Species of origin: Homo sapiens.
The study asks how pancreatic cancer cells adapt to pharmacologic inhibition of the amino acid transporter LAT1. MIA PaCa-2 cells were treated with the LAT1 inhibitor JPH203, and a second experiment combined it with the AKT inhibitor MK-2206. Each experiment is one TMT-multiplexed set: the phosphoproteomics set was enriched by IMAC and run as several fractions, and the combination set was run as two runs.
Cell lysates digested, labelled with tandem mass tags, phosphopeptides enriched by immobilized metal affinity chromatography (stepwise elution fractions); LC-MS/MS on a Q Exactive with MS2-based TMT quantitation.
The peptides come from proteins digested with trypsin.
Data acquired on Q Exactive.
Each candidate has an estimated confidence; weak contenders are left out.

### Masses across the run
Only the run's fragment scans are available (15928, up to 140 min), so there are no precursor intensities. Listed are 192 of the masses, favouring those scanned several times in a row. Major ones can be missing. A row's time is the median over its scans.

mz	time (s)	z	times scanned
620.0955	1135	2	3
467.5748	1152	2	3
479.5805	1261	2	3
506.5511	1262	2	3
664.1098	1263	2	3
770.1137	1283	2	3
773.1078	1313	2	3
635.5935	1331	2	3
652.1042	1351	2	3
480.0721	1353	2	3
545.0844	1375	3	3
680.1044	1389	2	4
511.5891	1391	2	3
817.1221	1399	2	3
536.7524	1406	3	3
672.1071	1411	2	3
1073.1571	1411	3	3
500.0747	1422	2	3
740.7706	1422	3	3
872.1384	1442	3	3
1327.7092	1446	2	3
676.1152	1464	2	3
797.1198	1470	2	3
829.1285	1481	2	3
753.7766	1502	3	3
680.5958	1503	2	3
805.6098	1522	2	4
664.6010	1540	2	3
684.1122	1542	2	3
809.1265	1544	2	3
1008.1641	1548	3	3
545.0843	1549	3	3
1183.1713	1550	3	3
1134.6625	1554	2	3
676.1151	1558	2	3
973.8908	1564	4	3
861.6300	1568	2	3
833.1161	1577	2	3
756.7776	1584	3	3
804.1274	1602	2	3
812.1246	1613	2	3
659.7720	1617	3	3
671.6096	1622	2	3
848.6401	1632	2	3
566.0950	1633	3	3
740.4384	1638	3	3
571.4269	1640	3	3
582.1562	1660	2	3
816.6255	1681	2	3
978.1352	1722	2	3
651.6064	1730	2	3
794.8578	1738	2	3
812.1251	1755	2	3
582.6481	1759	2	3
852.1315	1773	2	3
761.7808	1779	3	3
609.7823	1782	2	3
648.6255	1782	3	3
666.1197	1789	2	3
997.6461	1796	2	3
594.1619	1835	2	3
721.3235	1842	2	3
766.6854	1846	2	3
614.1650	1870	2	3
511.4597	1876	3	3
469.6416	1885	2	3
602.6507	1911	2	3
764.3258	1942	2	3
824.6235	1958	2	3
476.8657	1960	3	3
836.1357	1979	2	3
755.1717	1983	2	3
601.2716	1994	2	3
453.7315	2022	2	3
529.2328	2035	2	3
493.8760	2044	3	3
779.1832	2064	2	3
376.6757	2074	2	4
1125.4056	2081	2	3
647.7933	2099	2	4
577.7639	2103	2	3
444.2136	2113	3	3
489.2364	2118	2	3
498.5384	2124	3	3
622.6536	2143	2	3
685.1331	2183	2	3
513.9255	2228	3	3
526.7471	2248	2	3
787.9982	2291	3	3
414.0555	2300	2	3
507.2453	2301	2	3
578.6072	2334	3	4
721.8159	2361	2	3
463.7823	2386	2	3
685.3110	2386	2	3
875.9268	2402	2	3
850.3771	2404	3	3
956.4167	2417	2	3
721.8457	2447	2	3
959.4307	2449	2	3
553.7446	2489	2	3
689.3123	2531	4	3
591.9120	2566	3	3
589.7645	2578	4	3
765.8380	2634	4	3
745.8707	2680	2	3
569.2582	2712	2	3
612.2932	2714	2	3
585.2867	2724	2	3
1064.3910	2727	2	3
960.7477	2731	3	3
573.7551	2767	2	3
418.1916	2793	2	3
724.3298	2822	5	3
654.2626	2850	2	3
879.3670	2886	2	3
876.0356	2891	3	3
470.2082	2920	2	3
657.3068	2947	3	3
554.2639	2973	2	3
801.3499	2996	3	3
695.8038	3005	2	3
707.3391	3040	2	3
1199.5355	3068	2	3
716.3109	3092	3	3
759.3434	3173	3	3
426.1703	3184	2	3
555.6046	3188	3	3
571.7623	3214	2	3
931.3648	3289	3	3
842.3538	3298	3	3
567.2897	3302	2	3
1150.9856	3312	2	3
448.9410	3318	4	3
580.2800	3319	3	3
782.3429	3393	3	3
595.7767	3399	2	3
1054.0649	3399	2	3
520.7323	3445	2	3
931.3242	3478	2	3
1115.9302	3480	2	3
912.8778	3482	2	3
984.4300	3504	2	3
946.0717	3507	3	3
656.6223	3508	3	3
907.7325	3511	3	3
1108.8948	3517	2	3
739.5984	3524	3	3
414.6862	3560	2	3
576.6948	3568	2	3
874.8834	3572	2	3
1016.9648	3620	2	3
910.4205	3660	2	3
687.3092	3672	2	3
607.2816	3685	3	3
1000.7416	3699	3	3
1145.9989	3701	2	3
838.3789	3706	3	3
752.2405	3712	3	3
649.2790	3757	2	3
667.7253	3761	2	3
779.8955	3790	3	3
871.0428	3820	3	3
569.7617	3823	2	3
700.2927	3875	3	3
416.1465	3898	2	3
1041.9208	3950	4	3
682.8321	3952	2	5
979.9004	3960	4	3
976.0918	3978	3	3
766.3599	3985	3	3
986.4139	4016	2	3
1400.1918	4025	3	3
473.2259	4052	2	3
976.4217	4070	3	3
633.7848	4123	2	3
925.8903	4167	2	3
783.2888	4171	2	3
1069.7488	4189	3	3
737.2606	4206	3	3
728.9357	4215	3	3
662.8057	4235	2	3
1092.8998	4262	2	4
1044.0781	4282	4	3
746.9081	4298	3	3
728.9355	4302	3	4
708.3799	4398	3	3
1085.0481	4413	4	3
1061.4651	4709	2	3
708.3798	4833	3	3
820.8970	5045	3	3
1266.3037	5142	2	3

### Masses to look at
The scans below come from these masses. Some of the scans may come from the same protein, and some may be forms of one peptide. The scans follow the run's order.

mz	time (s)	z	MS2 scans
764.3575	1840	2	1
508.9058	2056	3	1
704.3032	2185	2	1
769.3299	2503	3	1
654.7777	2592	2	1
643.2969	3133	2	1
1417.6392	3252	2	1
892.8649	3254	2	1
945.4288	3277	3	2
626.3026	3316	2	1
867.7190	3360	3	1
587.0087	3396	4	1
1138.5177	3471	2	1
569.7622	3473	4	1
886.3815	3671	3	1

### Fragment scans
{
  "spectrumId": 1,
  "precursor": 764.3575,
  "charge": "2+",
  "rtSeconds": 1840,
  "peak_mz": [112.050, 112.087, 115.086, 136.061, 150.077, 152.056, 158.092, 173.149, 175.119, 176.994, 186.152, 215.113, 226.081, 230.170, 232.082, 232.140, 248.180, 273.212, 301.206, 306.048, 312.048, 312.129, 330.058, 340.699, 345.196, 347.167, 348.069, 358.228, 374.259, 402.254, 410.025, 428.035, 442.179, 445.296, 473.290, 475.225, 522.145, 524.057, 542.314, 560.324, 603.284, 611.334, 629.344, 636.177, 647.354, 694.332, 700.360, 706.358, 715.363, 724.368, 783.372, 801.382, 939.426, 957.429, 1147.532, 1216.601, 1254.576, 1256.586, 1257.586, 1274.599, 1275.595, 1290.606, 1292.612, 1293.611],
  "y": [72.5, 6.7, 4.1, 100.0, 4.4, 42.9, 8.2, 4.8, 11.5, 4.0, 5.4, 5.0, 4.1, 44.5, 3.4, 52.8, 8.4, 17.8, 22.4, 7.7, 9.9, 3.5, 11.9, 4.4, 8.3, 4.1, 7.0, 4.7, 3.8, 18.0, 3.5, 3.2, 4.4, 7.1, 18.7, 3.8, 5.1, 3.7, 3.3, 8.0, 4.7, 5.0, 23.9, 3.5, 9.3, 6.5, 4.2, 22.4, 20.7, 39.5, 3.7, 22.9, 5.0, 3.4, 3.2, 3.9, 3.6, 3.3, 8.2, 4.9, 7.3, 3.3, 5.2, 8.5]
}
Shortlist:
- [+229.1629]-ATASS[+79.9663]PTQQDGR	good, 95%
Peak assignments: 175.119 is y1+; 232.140 is y2+; 347.167 is y3+; 475.225 is y4+; 603.284 is y5+; 801.382 is y7+; 301.206 is b1+; 402.254 is b2+; 473.290 is b3+; 560.324 is b4+; 158.092 is y1-NH3+; 215.113 is y2-NH3+; 783.372 is y7-H2O+; 957.429 is y9-H3PO4+; 542.314 is b4-H2O+; 629.344 is b5-H3PO4+; 273.212 is a1+; 374.259 is a2+; 445.296 is a3+; 715.363 is precursor-H3PO4++; 112.087 is imm(R-NH3); 230.170 is intact tag

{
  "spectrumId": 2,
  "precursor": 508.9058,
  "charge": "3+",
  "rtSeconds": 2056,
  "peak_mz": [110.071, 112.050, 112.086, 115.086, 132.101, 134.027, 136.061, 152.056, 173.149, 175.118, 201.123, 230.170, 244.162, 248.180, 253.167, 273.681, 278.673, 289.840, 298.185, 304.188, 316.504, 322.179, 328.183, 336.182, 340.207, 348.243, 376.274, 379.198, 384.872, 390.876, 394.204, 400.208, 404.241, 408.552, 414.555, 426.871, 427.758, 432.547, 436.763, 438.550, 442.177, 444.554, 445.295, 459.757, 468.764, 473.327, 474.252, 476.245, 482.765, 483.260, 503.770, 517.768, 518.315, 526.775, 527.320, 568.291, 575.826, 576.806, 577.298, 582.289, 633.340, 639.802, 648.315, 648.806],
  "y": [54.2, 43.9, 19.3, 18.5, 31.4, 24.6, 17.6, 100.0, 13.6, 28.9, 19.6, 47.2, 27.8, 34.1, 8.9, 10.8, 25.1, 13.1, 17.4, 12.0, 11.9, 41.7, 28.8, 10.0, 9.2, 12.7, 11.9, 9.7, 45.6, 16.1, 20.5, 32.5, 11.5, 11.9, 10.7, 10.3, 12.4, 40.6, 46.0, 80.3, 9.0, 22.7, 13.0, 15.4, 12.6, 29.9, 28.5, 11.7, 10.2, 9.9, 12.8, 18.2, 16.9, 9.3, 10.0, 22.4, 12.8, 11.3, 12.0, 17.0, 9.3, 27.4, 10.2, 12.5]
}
Shortlist:
- [+229.1629]-TRS[+79.9663]HRDSEDI	tentative, 50%
- [+229.1629]-T[+79.9663]RSHRDSEDI	speculative, 20%
- [+229.1629]-TRSHRDS[+79.9663]EDI	speculative, 15%
Localization is not certain.
Peak assignments (best match): 132.101 is y1+; 244.162 is b2++; 639.802 is b8++; 278.673 is b3-H3PO4++; 482.765 is b6-H3PO4++; 648.315 is b9-H3PO4++; 476.245 is precursor-H3PO4+++; 110.071 is imm(H); 112.086 is imm(R-NH3); 230.170 is intact tag

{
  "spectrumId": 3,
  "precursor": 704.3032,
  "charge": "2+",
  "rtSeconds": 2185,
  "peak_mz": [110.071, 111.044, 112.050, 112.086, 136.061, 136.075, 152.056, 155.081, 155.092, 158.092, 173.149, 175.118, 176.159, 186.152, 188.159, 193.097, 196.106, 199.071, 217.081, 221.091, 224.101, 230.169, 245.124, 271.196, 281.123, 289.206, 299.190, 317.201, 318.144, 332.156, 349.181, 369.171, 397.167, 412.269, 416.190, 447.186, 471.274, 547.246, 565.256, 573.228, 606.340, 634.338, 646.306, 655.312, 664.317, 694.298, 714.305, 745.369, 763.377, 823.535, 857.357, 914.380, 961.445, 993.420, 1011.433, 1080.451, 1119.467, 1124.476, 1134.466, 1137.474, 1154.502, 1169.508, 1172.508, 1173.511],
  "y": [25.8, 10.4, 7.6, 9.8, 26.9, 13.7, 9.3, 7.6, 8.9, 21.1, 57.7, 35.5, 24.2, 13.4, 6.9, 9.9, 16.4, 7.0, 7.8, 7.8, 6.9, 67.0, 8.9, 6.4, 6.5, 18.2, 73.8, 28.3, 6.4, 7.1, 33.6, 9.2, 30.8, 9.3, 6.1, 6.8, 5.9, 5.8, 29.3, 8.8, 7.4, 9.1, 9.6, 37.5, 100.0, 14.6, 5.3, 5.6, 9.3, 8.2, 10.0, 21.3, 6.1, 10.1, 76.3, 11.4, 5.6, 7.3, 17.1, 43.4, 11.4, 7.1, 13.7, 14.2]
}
Shortlist:
- [+229.1629]-S[+79.9663]PGYESESSR	firm, 99%
Peak assignments: 175.118 is y1+; 349.181 is y3+; 565.256 is y5+; 694.298 is y6+; 857.357 is y7+; 914.380 is y8+; 1011.433 is y9+; 397.167 is b1+; 714.305 is b4+; 158.092 is y1-NH3+; 245.124 is y2-NH3+; 332.156 is y3-NH3+; 547.246 is y5-H2O+; 993.420 is y9-H2O+; 745.369 is b5-H3PO4+; 961.445 is b7-H3PO4+; 369.171 is a1+; 655.312 is precursor-H3PO4++; 318.144 is internal PGY; 447.186 is internal PGYE; 112.086 is imm(R-NH3); 136.075 is imm(Y); 230.169 is intact tag

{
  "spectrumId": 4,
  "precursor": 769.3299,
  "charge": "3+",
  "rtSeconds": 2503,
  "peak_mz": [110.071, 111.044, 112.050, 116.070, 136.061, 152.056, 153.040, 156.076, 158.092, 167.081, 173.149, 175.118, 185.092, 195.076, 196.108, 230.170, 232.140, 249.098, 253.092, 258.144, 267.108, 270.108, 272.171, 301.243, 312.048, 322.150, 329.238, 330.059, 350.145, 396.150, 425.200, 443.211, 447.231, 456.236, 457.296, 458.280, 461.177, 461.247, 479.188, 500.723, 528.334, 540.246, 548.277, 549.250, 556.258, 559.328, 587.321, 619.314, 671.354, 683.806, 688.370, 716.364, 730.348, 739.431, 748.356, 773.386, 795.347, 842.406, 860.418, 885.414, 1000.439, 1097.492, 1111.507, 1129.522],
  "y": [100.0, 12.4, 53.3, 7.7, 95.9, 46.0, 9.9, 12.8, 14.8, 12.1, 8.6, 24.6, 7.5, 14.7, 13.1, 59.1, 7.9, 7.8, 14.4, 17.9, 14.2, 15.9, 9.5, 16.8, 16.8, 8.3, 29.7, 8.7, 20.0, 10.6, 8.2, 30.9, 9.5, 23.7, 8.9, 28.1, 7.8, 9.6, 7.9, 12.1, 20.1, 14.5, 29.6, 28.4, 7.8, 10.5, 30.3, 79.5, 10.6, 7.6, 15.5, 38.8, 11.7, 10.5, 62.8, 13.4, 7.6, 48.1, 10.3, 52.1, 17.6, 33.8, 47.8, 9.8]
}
Shortlist:
- [+229.1629]-VEEEGS[+79.9663]PGDPDHEASTQGR	firm, 99%
Peak assignments: 175.118 is y1+; 232.140 is y2+; 461.247 is y4+; 548.277 is y5+; 619.314 is y6+; 748.356 is y7+; 885.414 is y8+; 443.211 is y8++; 1000.439 is y9+; 500.723 is y9++; 1097.492 is y10+; 549.250 is y10++; 683.806 is y13++; 329.238 is b1+; 458.280 is b2+; 587.321 is b3+; 716.364 is b4+; 773.386 is b5+; 158.092 is y1-NH3+; 730.348 is y7-H2O+; 540.246 is y10-H2O++; 842.406 is b6-H3PO4+; 1111.507 is b9-H3PO4+; 795.347 is b13-H3PO4++; 301.243 is a1+; 559.328 is a3+; 688.370 is a4+; 249.098 is internal HE-H2O; 253.092 is internal DH; 267.108 is internal HE; 270.108 is internal PGD; 350.145 is internal PDH; 479.188 is internal PDHE; 110.071 is imm(H); 230.170 is intact tag

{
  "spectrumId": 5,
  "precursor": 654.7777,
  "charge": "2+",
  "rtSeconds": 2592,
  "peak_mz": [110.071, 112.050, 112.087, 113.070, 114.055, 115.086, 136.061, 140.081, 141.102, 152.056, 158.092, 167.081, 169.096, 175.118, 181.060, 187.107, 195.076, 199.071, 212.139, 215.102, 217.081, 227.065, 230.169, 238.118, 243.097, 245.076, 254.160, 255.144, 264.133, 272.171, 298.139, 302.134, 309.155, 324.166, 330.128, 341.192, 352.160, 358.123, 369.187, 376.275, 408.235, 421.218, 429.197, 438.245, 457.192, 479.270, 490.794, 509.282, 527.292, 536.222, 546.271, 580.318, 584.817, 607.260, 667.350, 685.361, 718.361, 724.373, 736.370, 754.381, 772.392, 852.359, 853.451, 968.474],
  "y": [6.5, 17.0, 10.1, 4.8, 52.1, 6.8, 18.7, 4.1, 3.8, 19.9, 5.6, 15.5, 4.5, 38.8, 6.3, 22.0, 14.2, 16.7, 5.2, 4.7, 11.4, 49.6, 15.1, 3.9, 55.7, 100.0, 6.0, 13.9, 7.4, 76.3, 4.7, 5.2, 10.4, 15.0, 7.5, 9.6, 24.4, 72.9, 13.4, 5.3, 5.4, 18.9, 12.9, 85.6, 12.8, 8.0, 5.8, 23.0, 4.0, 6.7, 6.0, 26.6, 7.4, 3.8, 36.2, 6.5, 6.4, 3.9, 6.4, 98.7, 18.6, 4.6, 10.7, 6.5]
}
Shortlist:
- [+42.0106]-AEDVSSAAPS[+79.9663]PR	firm, 99%
Peak assignments: 175.118 is y1+; 272.171 is y2+; 536.222 is y4+; 607.260 is y5+; 852.359 is y8+; 114.055 is b1+; 243.097 is b2+; 358.123 is b3+; 457.192 is b4+; 158.092 is y1-NH3+; 254.160 is y2-H2O+; 255.144 is y2-NH3+; 341.192 is y3-H3PO4+; 438.245 is y4-H3PO4+; 509.282 is y5-H3PO4+; 580.318 is y6-H3PO4+; 667.350 is y7-H3PO4+; 754.381 is y8-H3PO4+; 853.451 is y9-H3PO4+; 968.474 is y10-H3PO4+; 215.102 is a2+; 330.128 is a3+; 429.197 is a4+; 141.102 is internal AP-CO; 169.096 is internal AP; 187.107 is internal VS; 217.081 is internal ED-CO; 227.065 is internal ED-H2O; 245.076 is internal ED; 302.134 is internal DVS; 112.087 is imm(R-NH3)

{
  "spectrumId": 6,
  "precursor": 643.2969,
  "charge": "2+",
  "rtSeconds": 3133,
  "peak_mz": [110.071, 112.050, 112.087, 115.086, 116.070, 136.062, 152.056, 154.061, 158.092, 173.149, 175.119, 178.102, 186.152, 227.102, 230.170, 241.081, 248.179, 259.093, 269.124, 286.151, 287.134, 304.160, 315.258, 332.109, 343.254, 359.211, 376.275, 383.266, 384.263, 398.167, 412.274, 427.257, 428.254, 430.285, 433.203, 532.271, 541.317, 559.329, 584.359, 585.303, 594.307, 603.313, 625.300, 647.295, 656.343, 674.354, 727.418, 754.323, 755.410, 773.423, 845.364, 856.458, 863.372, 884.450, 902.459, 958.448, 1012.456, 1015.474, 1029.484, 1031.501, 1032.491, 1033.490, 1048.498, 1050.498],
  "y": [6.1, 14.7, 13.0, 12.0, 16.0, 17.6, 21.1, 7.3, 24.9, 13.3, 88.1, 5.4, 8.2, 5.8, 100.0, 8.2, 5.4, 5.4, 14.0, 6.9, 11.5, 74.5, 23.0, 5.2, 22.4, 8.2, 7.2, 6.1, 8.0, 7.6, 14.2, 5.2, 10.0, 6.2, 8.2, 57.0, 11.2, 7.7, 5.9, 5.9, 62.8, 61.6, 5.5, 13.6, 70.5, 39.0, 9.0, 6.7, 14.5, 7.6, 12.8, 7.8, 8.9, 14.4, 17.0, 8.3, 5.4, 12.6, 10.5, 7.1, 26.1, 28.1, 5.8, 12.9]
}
Shortlist:
- [+229.1629]-IS[+79.9663]EDVEER	firm, 99%
Peak assignments: 175.119 is y1+; 304.160 is y2+; 433.203 is y3+; 532.271 is y4+; 647.295 is y5+; 343.254 is b1+; 754.323 is b4+; 158.092 is y1-NH3+; 286.151 is y2-H2O+; 287.134 is y2-NH3+; 845.364 is y7-H3PO4+; 412.274 is b2-H3PO4+; 541.317 is b3-H3PO4+; 656.343 is b4-H3PO4+; 755.410 is b5-H3PO4+; 884.450 is b6-H3PO4+; 315.258 is a1+; 594.307 is precursor-H3PO4++; 241.081 is internal EE-H2O; 259.093 is internal EE; 112.087 is imm(R-NH3); 230.170 is intact tag

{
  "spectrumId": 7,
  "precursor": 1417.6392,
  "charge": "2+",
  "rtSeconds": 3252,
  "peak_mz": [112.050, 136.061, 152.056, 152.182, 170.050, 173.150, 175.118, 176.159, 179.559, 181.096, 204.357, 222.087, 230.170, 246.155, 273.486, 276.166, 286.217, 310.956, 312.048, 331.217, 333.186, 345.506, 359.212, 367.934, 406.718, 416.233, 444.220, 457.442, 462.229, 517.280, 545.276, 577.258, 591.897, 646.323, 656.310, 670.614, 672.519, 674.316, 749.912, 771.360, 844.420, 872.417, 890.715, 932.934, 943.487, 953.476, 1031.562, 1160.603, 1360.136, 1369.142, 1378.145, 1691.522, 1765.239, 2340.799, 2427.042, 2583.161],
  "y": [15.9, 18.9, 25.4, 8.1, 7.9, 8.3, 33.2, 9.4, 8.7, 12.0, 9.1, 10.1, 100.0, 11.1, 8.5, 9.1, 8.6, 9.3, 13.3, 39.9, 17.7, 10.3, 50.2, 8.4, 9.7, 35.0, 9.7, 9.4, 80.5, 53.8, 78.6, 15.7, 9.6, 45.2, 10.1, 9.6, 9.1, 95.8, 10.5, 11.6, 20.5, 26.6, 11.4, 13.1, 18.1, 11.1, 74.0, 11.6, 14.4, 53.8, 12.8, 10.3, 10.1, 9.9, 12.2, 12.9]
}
Shortlist:
- [+229.1629]-EGEEPTVYS[+79.9663]DEEEPK[+229.1629]DESAR	good, 95%
Peak assignments: 175.118 is y1+; 246.155 is y2+; 333.186 is y3+; 462.229 is y4+; 577.258 is y5+; 1031.562 is y7+; 1160.603 is y8+; 359.212 is b1+; 416.233 is b2+; 545.276 is b3+; 674.316 is b4+; 771.360 is b5+; 872.417 is b6+; 444.220 is y4-H2O+; 932.934 is y14-H3PO4++; 656.310 is b4-H2O+; 953.476 is b7-H2O+; 331.217 is a1+; 517.280 is a3+; 646.323 is a4+; 844.420 is a6+; 230.170 is intact tag

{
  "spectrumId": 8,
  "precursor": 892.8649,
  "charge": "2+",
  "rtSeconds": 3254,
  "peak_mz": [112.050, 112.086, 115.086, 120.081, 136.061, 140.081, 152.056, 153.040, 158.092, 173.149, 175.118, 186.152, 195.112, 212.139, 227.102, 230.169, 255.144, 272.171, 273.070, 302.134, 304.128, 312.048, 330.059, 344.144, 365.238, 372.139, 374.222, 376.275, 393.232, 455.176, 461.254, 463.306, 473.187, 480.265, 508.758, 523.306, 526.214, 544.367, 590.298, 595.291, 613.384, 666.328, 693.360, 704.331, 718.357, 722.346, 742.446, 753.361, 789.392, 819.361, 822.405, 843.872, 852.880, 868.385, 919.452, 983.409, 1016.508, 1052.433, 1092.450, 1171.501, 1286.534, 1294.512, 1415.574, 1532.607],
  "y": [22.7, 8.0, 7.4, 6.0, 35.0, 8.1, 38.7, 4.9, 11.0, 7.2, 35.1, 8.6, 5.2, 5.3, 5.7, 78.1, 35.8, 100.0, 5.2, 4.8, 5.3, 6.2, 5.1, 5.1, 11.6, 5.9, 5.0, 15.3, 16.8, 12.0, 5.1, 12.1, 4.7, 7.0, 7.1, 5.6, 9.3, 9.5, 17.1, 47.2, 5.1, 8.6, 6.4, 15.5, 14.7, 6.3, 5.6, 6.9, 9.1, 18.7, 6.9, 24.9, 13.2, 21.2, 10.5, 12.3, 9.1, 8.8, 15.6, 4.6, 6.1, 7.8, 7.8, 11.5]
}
Shortlist:
- [+229.1629]-YSDASDDS[+79.9663]FSEPR	fair, 65%
- [+229.1629]-YSDASDDSFS[+79.9663]EPR	speculative, 35%
Localization is not certain.
Peak assignments (best match): 175.118 is y1+; 272.171 is y2+; 393.232 is b1+; 480.265 is b2+; 595.291 is b3+; 666.328 is b4+; 753.361 is b5+; 868.385 is b6+; 983.409 is b7+; 158.092 is y1-NH3+; 255.144 is y2-NH3+; 704.331 is y6-H3PO4+; 819.361 is y7-H3PO4+; 1092.450 is y10-H3PO4+; 1294.512 is y12-H3PO4+; 1052.433 is b8-H3PO4+; 1286.534 is b10-H3PO4+; 1415.574 is b11-H3PO4+; 365.238 is a1+; 843.872 is precursor-H3PO4++; 227.102 is internal EP; 112.086 is imm(R-NH3); 120.081 is imm(F); 230.169 is intact tag

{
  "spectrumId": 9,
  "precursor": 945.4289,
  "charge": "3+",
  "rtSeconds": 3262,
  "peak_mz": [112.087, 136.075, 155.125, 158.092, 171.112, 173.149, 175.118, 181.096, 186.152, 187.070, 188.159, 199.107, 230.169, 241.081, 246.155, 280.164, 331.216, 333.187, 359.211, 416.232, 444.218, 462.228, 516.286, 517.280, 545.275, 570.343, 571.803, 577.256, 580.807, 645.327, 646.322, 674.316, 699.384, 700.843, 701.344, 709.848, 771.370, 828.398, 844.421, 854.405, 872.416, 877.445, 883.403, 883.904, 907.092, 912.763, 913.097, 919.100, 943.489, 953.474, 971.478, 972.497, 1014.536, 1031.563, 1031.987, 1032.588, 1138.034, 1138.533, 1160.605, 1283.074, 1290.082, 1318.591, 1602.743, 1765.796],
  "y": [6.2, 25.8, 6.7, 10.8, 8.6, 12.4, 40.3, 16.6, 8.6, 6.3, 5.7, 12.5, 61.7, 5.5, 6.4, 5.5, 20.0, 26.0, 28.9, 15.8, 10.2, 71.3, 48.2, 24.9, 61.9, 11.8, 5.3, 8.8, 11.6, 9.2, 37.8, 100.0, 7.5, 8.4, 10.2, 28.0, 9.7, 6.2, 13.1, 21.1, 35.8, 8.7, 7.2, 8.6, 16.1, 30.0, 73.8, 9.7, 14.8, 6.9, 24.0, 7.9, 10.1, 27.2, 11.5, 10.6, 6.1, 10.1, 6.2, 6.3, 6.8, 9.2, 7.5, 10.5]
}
The same neutral mass as scan 7, in a different charge state and at about the same time. Recurring here: that scan's b6+, y1+, y2+, y3+, y4+, y5+, y7+ and y8+.
Shortlist:
- [+229.1629]-EGEEPTVYS[+79.9663]DEEEPK[+229.1629]DESAR	firm, 99%
Peak assignments: 175.118 is y1+; 246.155 is y2+; 333.187 is y3+; 462.228 is y4+; 577.256 is y5+; 1031.563 is y7+; 516.286 is y7++; 1160.605 is y8+; 580.807 is y8++; 645.327 is y9++; 709.848 is y10++; 359.211 is b1+; 416.232 is b2+; 545.275 is b3+; 674.316 is b4+; 771.370 is b5+; 872.416 is b6+; 971.478 is b7+; 158.092 is y1-NH3+; 444.218 is y4-H2O+; 1014.536 is y7-NH3+; 571.803 is y8-H2O++; 700.843 is y10-H2O++; 1602.743 is y12-H3PO4+; 1765.796 is y13-H3PO4+; 883.403 is y13-H3PO4++; 1031.987 is y16-H3PO4++; 854.405 is b6-H2O+; 953.474 is b7-H2O+; 1318.591 is b10-H3PO4+; 1138.034 is b16-H3PO4++; 331.216 is a1+; 517.280 is a3+; 646.322 is a4+; 844.421 is a6+; 943.489 is a7+; 912.763 is precursor-H3PO4+++; 171.112 is internal PT-CO; 181.096 is internal PT-H2O; 187.070 is internal GE; 199.107 is internal PT; 570.343 is internal PK[+229.1629]D; 699.384 is internal EPK[+229.1629]D; 112.087 is imm(R-NH3); 136.075 is imm(Y); 230.169 is intact tag; 701.344 is y10-H2O++ isotope; 883.904 is y13-H3PO4++ isotope; 913.097 is precursor-H3PO4+++ isotope; 1138.533 is b16-H3PO4++ isotope

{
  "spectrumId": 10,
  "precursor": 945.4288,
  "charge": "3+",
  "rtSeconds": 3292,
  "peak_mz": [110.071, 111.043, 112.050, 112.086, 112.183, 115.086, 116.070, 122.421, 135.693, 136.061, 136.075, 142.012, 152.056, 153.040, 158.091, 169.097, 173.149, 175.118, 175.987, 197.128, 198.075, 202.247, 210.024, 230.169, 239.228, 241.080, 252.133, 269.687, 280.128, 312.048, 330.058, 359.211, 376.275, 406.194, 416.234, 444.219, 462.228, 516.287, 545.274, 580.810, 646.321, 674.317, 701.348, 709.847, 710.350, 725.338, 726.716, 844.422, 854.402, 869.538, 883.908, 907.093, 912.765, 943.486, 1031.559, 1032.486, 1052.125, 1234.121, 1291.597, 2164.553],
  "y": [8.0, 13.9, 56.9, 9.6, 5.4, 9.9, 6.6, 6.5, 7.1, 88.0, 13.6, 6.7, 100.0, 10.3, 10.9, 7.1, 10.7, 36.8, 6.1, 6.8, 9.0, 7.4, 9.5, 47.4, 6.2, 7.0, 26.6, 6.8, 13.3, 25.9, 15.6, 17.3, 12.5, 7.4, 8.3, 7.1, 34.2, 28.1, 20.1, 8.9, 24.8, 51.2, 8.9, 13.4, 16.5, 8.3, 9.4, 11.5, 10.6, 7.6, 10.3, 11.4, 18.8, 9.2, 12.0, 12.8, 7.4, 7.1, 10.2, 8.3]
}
Same precursor as scan 9. A modification may sit on another residue here, which would move the fragments between the two sites. The peaks in common include scan 9's b3+, b4+, y1+, y4+, y7+, y7++, y8++ and y10++.
Shortlist:
- [+229.1629]-EGEEPT[+79.9663]VYSDEEEPK[+229.1629]DESAR	tentative, 60%
- [+229.1629]-EGEEPTVY[+79.9663]SDEEEPK[+229.1629]DESAR	speculative, 25%
- [+229.1629]-EGEEPTVYS[+79.9663]DEEEPK[+229.1629]DESAR	speculative, 15%
Localization is not certain.
Peak assignments (best match): 175.118 is y1+; 462.228 is y4+; 1031.559 is y7+; 516.287 is y7++; 580.810 is y8++; 709.847 is y10++; 359.211 is b1+; 416.234 is b2+; 545.274 is b3+; 674.317 is b4+; 158.091 is y1-NH3+; 444.219 is y4-H2O+; 280.128 is y5-H2O++; 883.908 is y13-NH3++; 854.402 is b6-H3PO4+; 646.321 is a4+; 912.765 is precursor-H3PO4+++; 112.086 is imm(R-NH3); 136.075 is imm(Y); 230.169 is intact tag; 710.350 is y10++ isotope

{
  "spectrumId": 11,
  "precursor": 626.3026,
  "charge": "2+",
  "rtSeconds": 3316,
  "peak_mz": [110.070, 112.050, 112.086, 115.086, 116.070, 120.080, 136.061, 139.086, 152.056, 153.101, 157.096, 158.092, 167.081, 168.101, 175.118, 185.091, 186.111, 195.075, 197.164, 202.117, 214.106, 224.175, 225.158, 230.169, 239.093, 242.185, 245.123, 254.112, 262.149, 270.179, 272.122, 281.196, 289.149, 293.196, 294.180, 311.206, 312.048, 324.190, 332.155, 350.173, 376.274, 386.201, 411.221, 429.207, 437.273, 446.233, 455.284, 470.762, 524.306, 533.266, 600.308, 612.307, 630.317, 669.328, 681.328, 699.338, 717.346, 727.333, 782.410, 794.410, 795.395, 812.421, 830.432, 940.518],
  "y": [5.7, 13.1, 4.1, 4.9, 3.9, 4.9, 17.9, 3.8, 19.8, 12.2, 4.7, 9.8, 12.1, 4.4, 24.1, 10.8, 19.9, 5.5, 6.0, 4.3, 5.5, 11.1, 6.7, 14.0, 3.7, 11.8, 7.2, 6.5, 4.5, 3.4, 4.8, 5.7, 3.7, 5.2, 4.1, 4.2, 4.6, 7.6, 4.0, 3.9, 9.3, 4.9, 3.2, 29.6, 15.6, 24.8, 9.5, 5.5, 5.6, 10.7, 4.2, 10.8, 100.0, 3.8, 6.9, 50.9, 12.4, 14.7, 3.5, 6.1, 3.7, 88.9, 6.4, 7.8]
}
Shortlist:
- [+229.1629]-S[+79.9663]PQPSPSSR	firm, 98%
Peak assignments: 175.118 is y1+; 262.149 is y2+; 446.233 is y4+; 533.266 is y5+; 630.317 is y6+; 158.092 is y1-NH3+; 245.123 is y2-NH3+; 332.155 is y3-NH3+; 429.207 is y4-NH3+; 612.307 is y6-H2O+; 254.112 is internal SPS-H2O; 272.122 is internal SPS; 112.086 is imm(R-NH3); 230.169 is intact tag

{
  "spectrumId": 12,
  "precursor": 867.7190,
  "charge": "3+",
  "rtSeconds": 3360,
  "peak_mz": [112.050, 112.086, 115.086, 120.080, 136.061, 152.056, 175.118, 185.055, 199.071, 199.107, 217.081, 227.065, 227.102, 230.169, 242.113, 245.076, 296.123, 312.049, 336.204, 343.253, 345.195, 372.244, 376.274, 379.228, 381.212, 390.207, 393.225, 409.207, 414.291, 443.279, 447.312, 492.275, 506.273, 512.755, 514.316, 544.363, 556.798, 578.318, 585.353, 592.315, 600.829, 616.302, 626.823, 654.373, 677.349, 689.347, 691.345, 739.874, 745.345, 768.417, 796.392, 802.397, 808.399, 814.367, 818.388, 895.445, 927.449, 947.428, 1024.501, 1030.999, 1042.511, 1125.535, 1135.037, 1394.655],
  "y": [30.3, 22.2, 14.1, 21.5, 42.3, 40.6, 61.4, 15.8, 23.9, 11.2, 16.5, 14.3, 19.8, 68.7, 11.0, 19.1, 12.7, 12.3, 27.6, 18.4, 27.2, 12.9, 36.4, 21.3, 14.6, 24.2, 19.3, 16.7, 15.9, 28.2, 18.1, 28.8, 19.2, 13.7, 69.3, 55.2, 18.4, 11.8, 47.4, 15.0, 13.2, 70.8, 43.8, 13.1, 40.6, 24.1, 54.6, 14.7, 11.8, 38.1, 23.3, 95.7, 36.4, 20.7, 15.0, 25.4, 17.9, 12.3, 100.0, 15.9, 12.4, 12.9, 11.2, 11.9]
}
Shortlist:
- [+229.1629]-DGLRNPETAS[+79.9663]EPLS[+79.9663]EPESQR	firm, 99%
Peak assignments: 175.118 is y1+; 390.207 is y3+; 616.302 is y5+; 745.345 is y6+; 345.195 is b1+; 336.204 is b4++; 393.225 is b5++; 506.273 is b7++; 556.798 is b8++; 592.315 is b9++; 814.367 is y7-H3PO4+; 927.449 is y8-H3PO4+; 1024.501 is y9-H3PO4+; 512.755 is y9-H3PO4++; 654.373 is b4-NH3+; 768.417 is b5-NH3+; 626.823 is b10-H3PO4++; 691.345 is b11-H3PO4++; 739.874 is b12-H3PO4++; 112.086 is imm(R-NH3); 230.169 is intact tag

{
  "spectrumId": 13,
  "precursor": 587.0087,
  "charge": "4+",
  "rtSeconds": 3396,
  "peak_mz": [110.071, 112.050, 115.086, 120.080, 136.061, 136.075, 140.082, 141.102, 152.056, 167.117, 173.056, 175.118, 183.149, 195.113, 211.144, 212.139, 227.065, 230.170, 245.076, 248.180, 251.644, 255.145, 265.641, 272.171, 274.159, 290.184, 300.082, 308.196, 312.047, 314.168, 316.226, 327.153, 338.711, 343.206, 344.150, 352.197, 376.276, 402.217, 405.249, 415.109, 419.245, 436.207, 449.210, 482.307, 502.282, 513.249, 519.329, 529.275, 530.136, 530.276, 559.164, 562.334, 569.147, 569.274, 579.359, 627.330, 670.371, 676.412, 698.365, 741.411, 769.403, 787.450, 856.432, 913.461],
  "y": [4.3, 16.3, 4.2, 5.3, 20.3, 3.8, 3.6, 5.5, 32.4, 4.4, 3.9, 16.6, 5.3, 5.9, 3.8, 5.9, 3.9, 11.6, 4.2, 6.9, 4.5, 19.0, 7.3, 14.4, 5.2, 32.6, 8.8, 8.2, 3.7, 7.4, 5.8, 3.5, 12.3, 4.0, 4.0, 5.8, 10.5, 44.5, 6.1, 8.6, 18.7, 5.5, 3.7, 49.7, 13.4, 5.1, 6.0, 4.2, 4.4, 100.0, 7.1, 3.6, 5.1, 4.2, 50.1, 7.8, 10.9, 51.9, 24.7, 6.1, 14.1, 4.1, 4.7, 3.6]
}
Shortlist:
- [+229.1629]-GDQPAASGDS[+79.9663]DDDEPPPLPR	good, 95%
Peak assignments: 175.118 is y1+; 272.171 is y2+; 482.307 is y4+; 579.359 is y5+; 290.184 is y5++; 676.412 is y6+; 338.711 is y6++; 402.217 is b2+; 530.276 is b3+; 627.330 is b4+; 698.365 is b5+; 769.403 is b6+; 856.432 is b7+; 913.461 is b8+; 255.145 is y2-NH3+; 562.334 is y5-NH3+; 787.450 is y7-H2O+; 513.249 is b3-NH3+; 502.282 is a3+; 670.371 is a5+; 741.411 is a6+; 167.117 is internal PP-CO; 173.056 is internal GD; 183.149 is internal PL-CO; 195.113 is internal PP; 211.144 is internal PL; 227.065 is internal DE-H2O; 245.076 is internal DE; 308.196 is internal PPL; 405.249 is internal PPPL; 230.170 is intact tag

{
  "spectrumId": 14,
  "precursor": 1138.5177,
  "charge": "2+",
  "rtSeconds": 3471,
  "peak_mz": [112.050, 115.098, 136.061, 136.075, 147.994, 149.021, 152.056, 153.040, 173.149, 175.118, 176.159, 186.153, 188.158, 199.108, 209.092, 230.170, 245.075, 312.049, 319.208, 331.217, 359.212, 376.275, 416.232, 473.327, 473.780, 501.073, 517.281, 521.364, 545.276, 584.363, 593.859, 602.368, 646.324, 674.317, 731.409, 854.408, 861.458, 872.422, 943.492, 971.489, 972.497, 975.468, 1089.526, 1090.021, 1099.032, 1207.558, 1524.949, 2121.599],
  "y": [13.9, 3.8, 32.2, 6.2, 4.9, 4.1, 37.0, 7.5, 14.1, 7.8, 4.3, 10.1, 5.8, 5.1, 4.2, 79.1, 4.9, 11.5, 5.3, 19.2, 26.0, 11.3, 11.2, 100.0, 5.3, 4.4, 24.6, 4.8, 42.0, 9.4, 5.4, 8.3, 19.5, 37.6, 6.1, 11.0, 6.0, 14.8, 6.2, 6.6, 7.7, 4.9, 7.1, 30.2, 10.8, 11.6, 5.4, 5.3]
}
Relative to scan 7, the neutral mass is about 558.24 Da lighter. Shared peaks include scan 7's b1+, b2+, b3+, b4+ and b6+. Moved by the same mass: scan 7's y7+ to 473.327 (y2+ here), y8+ to 602.368 (y3+ here).
Shortlist:
- [+229.1629]-EGEEPTVYS[+79.9663]DEEEPK[+229.1629]	good, 95%
Peak assignments: 376.275 is y1+; 473.327 is y2+; 602.368 is y3+; 731.409 is y4+; 975.468 is y6+; 359.212 is b1+; 416.232 is b2+; 545.276 is b3+; 674.317 is b4+; 872.422 is b6+; 971.489 is b7+; 584.363 is y3-H2O+; 1207.558 is y8-H3PO4+; 854.408 is b6-H2O+; 331.217 is a1+; 517.281 is a3+; 646.324 is a4+; 943.492 is a7+; 1089.526 is precursor-H3PO4++; 199.108 is internal PT; 245.075 is internal DE; 136.075 is imm(Y); 230.170 is intact tag; 972.497 is b7+ isotope

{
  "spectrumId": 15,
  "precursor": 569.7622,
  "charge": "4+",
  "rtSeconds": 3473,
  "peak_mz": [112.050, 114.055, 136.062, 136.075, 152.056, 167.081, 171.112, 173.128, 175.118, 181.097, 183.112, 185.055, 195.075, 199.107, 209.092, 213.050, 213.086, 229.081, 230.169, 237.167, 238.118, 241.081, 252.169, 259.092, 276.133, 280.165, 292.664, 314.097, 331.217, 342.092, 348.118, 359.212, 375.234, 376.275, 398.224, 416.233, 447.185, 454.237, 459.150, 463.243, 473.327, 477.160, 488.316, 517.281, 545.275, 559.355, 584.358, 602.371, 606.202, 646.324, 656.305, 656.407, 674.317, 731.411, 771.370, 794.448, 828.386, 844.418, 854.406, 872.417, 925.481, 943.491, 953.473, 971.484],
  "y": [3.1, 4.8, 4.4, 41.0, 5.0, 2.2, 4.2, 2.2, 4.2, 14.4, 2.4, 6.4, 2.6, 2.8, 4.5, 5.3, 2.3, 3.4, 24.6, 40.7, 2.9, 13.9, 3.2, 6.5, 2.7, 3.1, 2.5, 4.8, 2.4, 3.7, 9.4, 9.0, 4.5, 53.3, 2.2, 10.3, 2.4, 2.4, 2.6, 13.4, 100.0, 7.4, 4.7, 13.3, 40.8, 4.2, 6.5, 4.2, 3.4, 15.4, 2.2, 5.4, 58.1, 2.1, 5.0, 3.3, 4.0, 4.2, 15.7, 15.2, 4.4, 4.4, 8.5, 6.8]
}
Same neutral mass as scan 14, in a different charge state and at about the same time. Shared peaks include scan 14's b3+, b4+, b6+, b7+, y1+, y2+, y3+ and y4+.
Shortlist:
- [+229.1629]-EGEEPTVYS[+79.9663]DEEEPK[+229.1629]	fair, 70%
- [+229.1629]-EGEEPTVY[+79.9663]SDEEEPK[+229.1629]	speculative, 25%
Localization is not certain.
Peak assignments (best match): 376.275 is y1+; 473.327 is y2+; 237.167 is y2++; 602.371 is y3+; 731.411 is y4+; 359.212 is b1+; 416.233 is b2+; 545.275 is b3+; 674.317 is b4+; 771.370 is b5+; 872.417 is b6+; 971.484 is b7+; 584.358 is y3-H2O+; 398.224 is b2-H2O+; 656.305 is b4-H2O+; 854.406 is b6-H2O+; 953.473 is b7-H2O+; 331.217 is a1+; 517.281 is a3+; 646.324 is a4+; 844.418 is a6+; 943.491 is a7+; 171.112 is internal PT-CO; 181.097 is internal PT-H2O; 199.107 is internal PT; 241.081 is internal EE-H2O; 259.092 is internal EE; 136.075 is imm(Y); 230.169 is intact tag

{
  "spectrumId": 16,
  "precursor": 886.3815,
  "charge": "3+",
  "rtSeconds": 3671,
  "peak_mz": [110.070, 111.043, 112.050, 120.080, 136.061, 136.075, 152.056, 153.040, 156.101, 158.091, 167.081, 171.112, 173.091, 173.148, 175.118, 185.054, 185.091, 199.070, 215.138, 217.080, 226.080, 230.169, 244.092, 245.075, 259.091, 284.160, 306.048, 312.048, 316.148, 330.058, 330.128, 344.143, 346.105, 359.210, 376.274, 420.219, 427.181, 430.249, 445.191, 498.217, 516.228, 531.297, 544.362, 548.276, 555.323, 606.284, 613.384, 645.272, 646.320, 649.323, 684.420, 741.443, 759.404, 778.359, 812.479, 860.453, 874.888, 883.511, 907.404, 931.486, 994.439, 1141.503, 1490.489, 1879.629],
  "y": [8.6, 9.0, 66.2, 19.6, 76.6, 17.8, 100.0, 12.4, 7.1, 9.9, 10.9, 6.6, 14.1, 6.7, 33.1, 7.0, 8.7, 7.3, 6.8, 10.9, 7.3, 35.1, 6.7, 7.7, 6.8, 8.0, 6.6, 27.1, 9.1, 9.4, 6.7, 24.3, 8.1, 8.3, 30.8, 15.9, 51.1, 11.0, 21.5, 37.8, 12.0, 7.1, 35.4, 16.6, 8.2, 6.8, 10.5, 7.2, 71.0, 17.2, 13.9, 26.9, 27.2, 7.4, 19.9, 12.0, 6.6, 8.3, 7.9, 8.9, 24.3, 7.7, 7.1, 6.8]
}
Shortlist:
- [+229.1629]-EATDITADS[+79.9663]SSEFSEETGASGTR	tentative, 55%
- [+229.1629]-EATDITADSS[+79.9663]SEFSEETGASGTR	speculative, 25%
- [+229.1629]-EATDITADSSS[+79.9663]EFSEETGASGTR	speculative, 20%
Localization is not certain.
Peak assignments (best match): 175.118 is y1+; 420.219 is y4+; 548.276 is y6+; 649.323 is y7+; 778.359 is y8+; 907.404 is y9+; 994.439 is y10+; 1141.503 is y11+; 359.210 is b1+; 430.249 is b2+; 531.297 is b3+; 646.320 is b4+; 759.404 is b5+; 860.453 is b6+; 931.486 is b7+; 158.091 is y1-NH3+; 120.080 is imm(F); 230.169 is intact tag

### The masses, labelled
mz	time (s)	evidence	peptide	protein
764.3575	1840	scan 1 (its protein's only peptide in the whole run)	[+229.1629]-ATASS[+79.9663]PTQQDGR	CEP250 (rests on one peptide)
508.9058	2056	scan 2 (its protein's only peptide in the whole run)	[+229.1629]-TRS[+79.9663]HRDSEDI (site uncertain)	MKI67 (rests on one peptide)
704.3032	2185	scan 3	[+229.1629]-S[+79.9663]PGYESESSR	ZNF768
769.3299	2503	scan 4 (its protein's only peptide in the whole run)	[+229.1629]-VEEEGS[+79.9663]PGDPDHEASTQGR	OGFR (rests on one peptide)
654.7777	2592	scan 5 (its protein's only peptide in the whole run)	[+42.0106]-AEDVSSAAPS[+79.9663]PR	TERF1 (rests on one peptide)
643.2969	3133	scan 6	[+229.1629]-IS[+79.9663]EDVEER	MFAP1
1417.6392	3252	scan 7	[+229.1629]-EGEEPTVYS[+79.9663]DEEEPK[+229.1629]DESAR	PGRMC1
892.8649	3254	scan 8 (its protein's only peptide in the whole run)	[+229.1629]-YSDASDDS[+79.9663]FSEPR (site uncertain)	CTPS2 (rests on one peptide)
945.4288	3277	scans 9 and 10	[+229.1629]-EGEEPTVYS[+79.9663]DEEEPK[+229.1629]DESAR	PGRMC1
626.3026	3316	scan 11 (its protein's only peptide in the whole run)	[+229.1629]-S[+79.9663]PQPSPSSR	FARP2 (rests on one peptide)
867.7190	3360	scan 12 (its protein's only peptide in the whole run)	[+229.1629]-DGLRNPETAS[+79.9663]EPLS[+79.9663]EPESQR	MIGA2 (rests on one peptide)
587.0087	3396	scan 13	[+229.1629]-GDQPAASGDS[+79.9663]DDDEPPPLPR	PGRMC1
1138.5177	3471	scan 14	[+229.1629]-EGEEPTVYS[+79.9663]DEEEPK[+229.1629]	PGRMC1
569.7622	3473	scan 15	[+229.1629]-EGEEPTVYS[+79.9663]DEEEPK[+229.1629] (site uncertain)	PGRMC1
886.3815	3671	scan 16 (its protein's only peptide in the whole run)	[+229.1629]-EATDITADS[+79.9663]SSEFSEETGASGTR (site uncertain)	NKAPD1 (rests on one peptide)

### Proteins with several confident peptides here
- Scans 7, 9, 10, 13, 14 and 15: 3 peptides of Membrane-associated progesterone receptor component 1 (PGRMC1, O00264). These scans cover residues 48-67 and 173-192 of its 195 residues.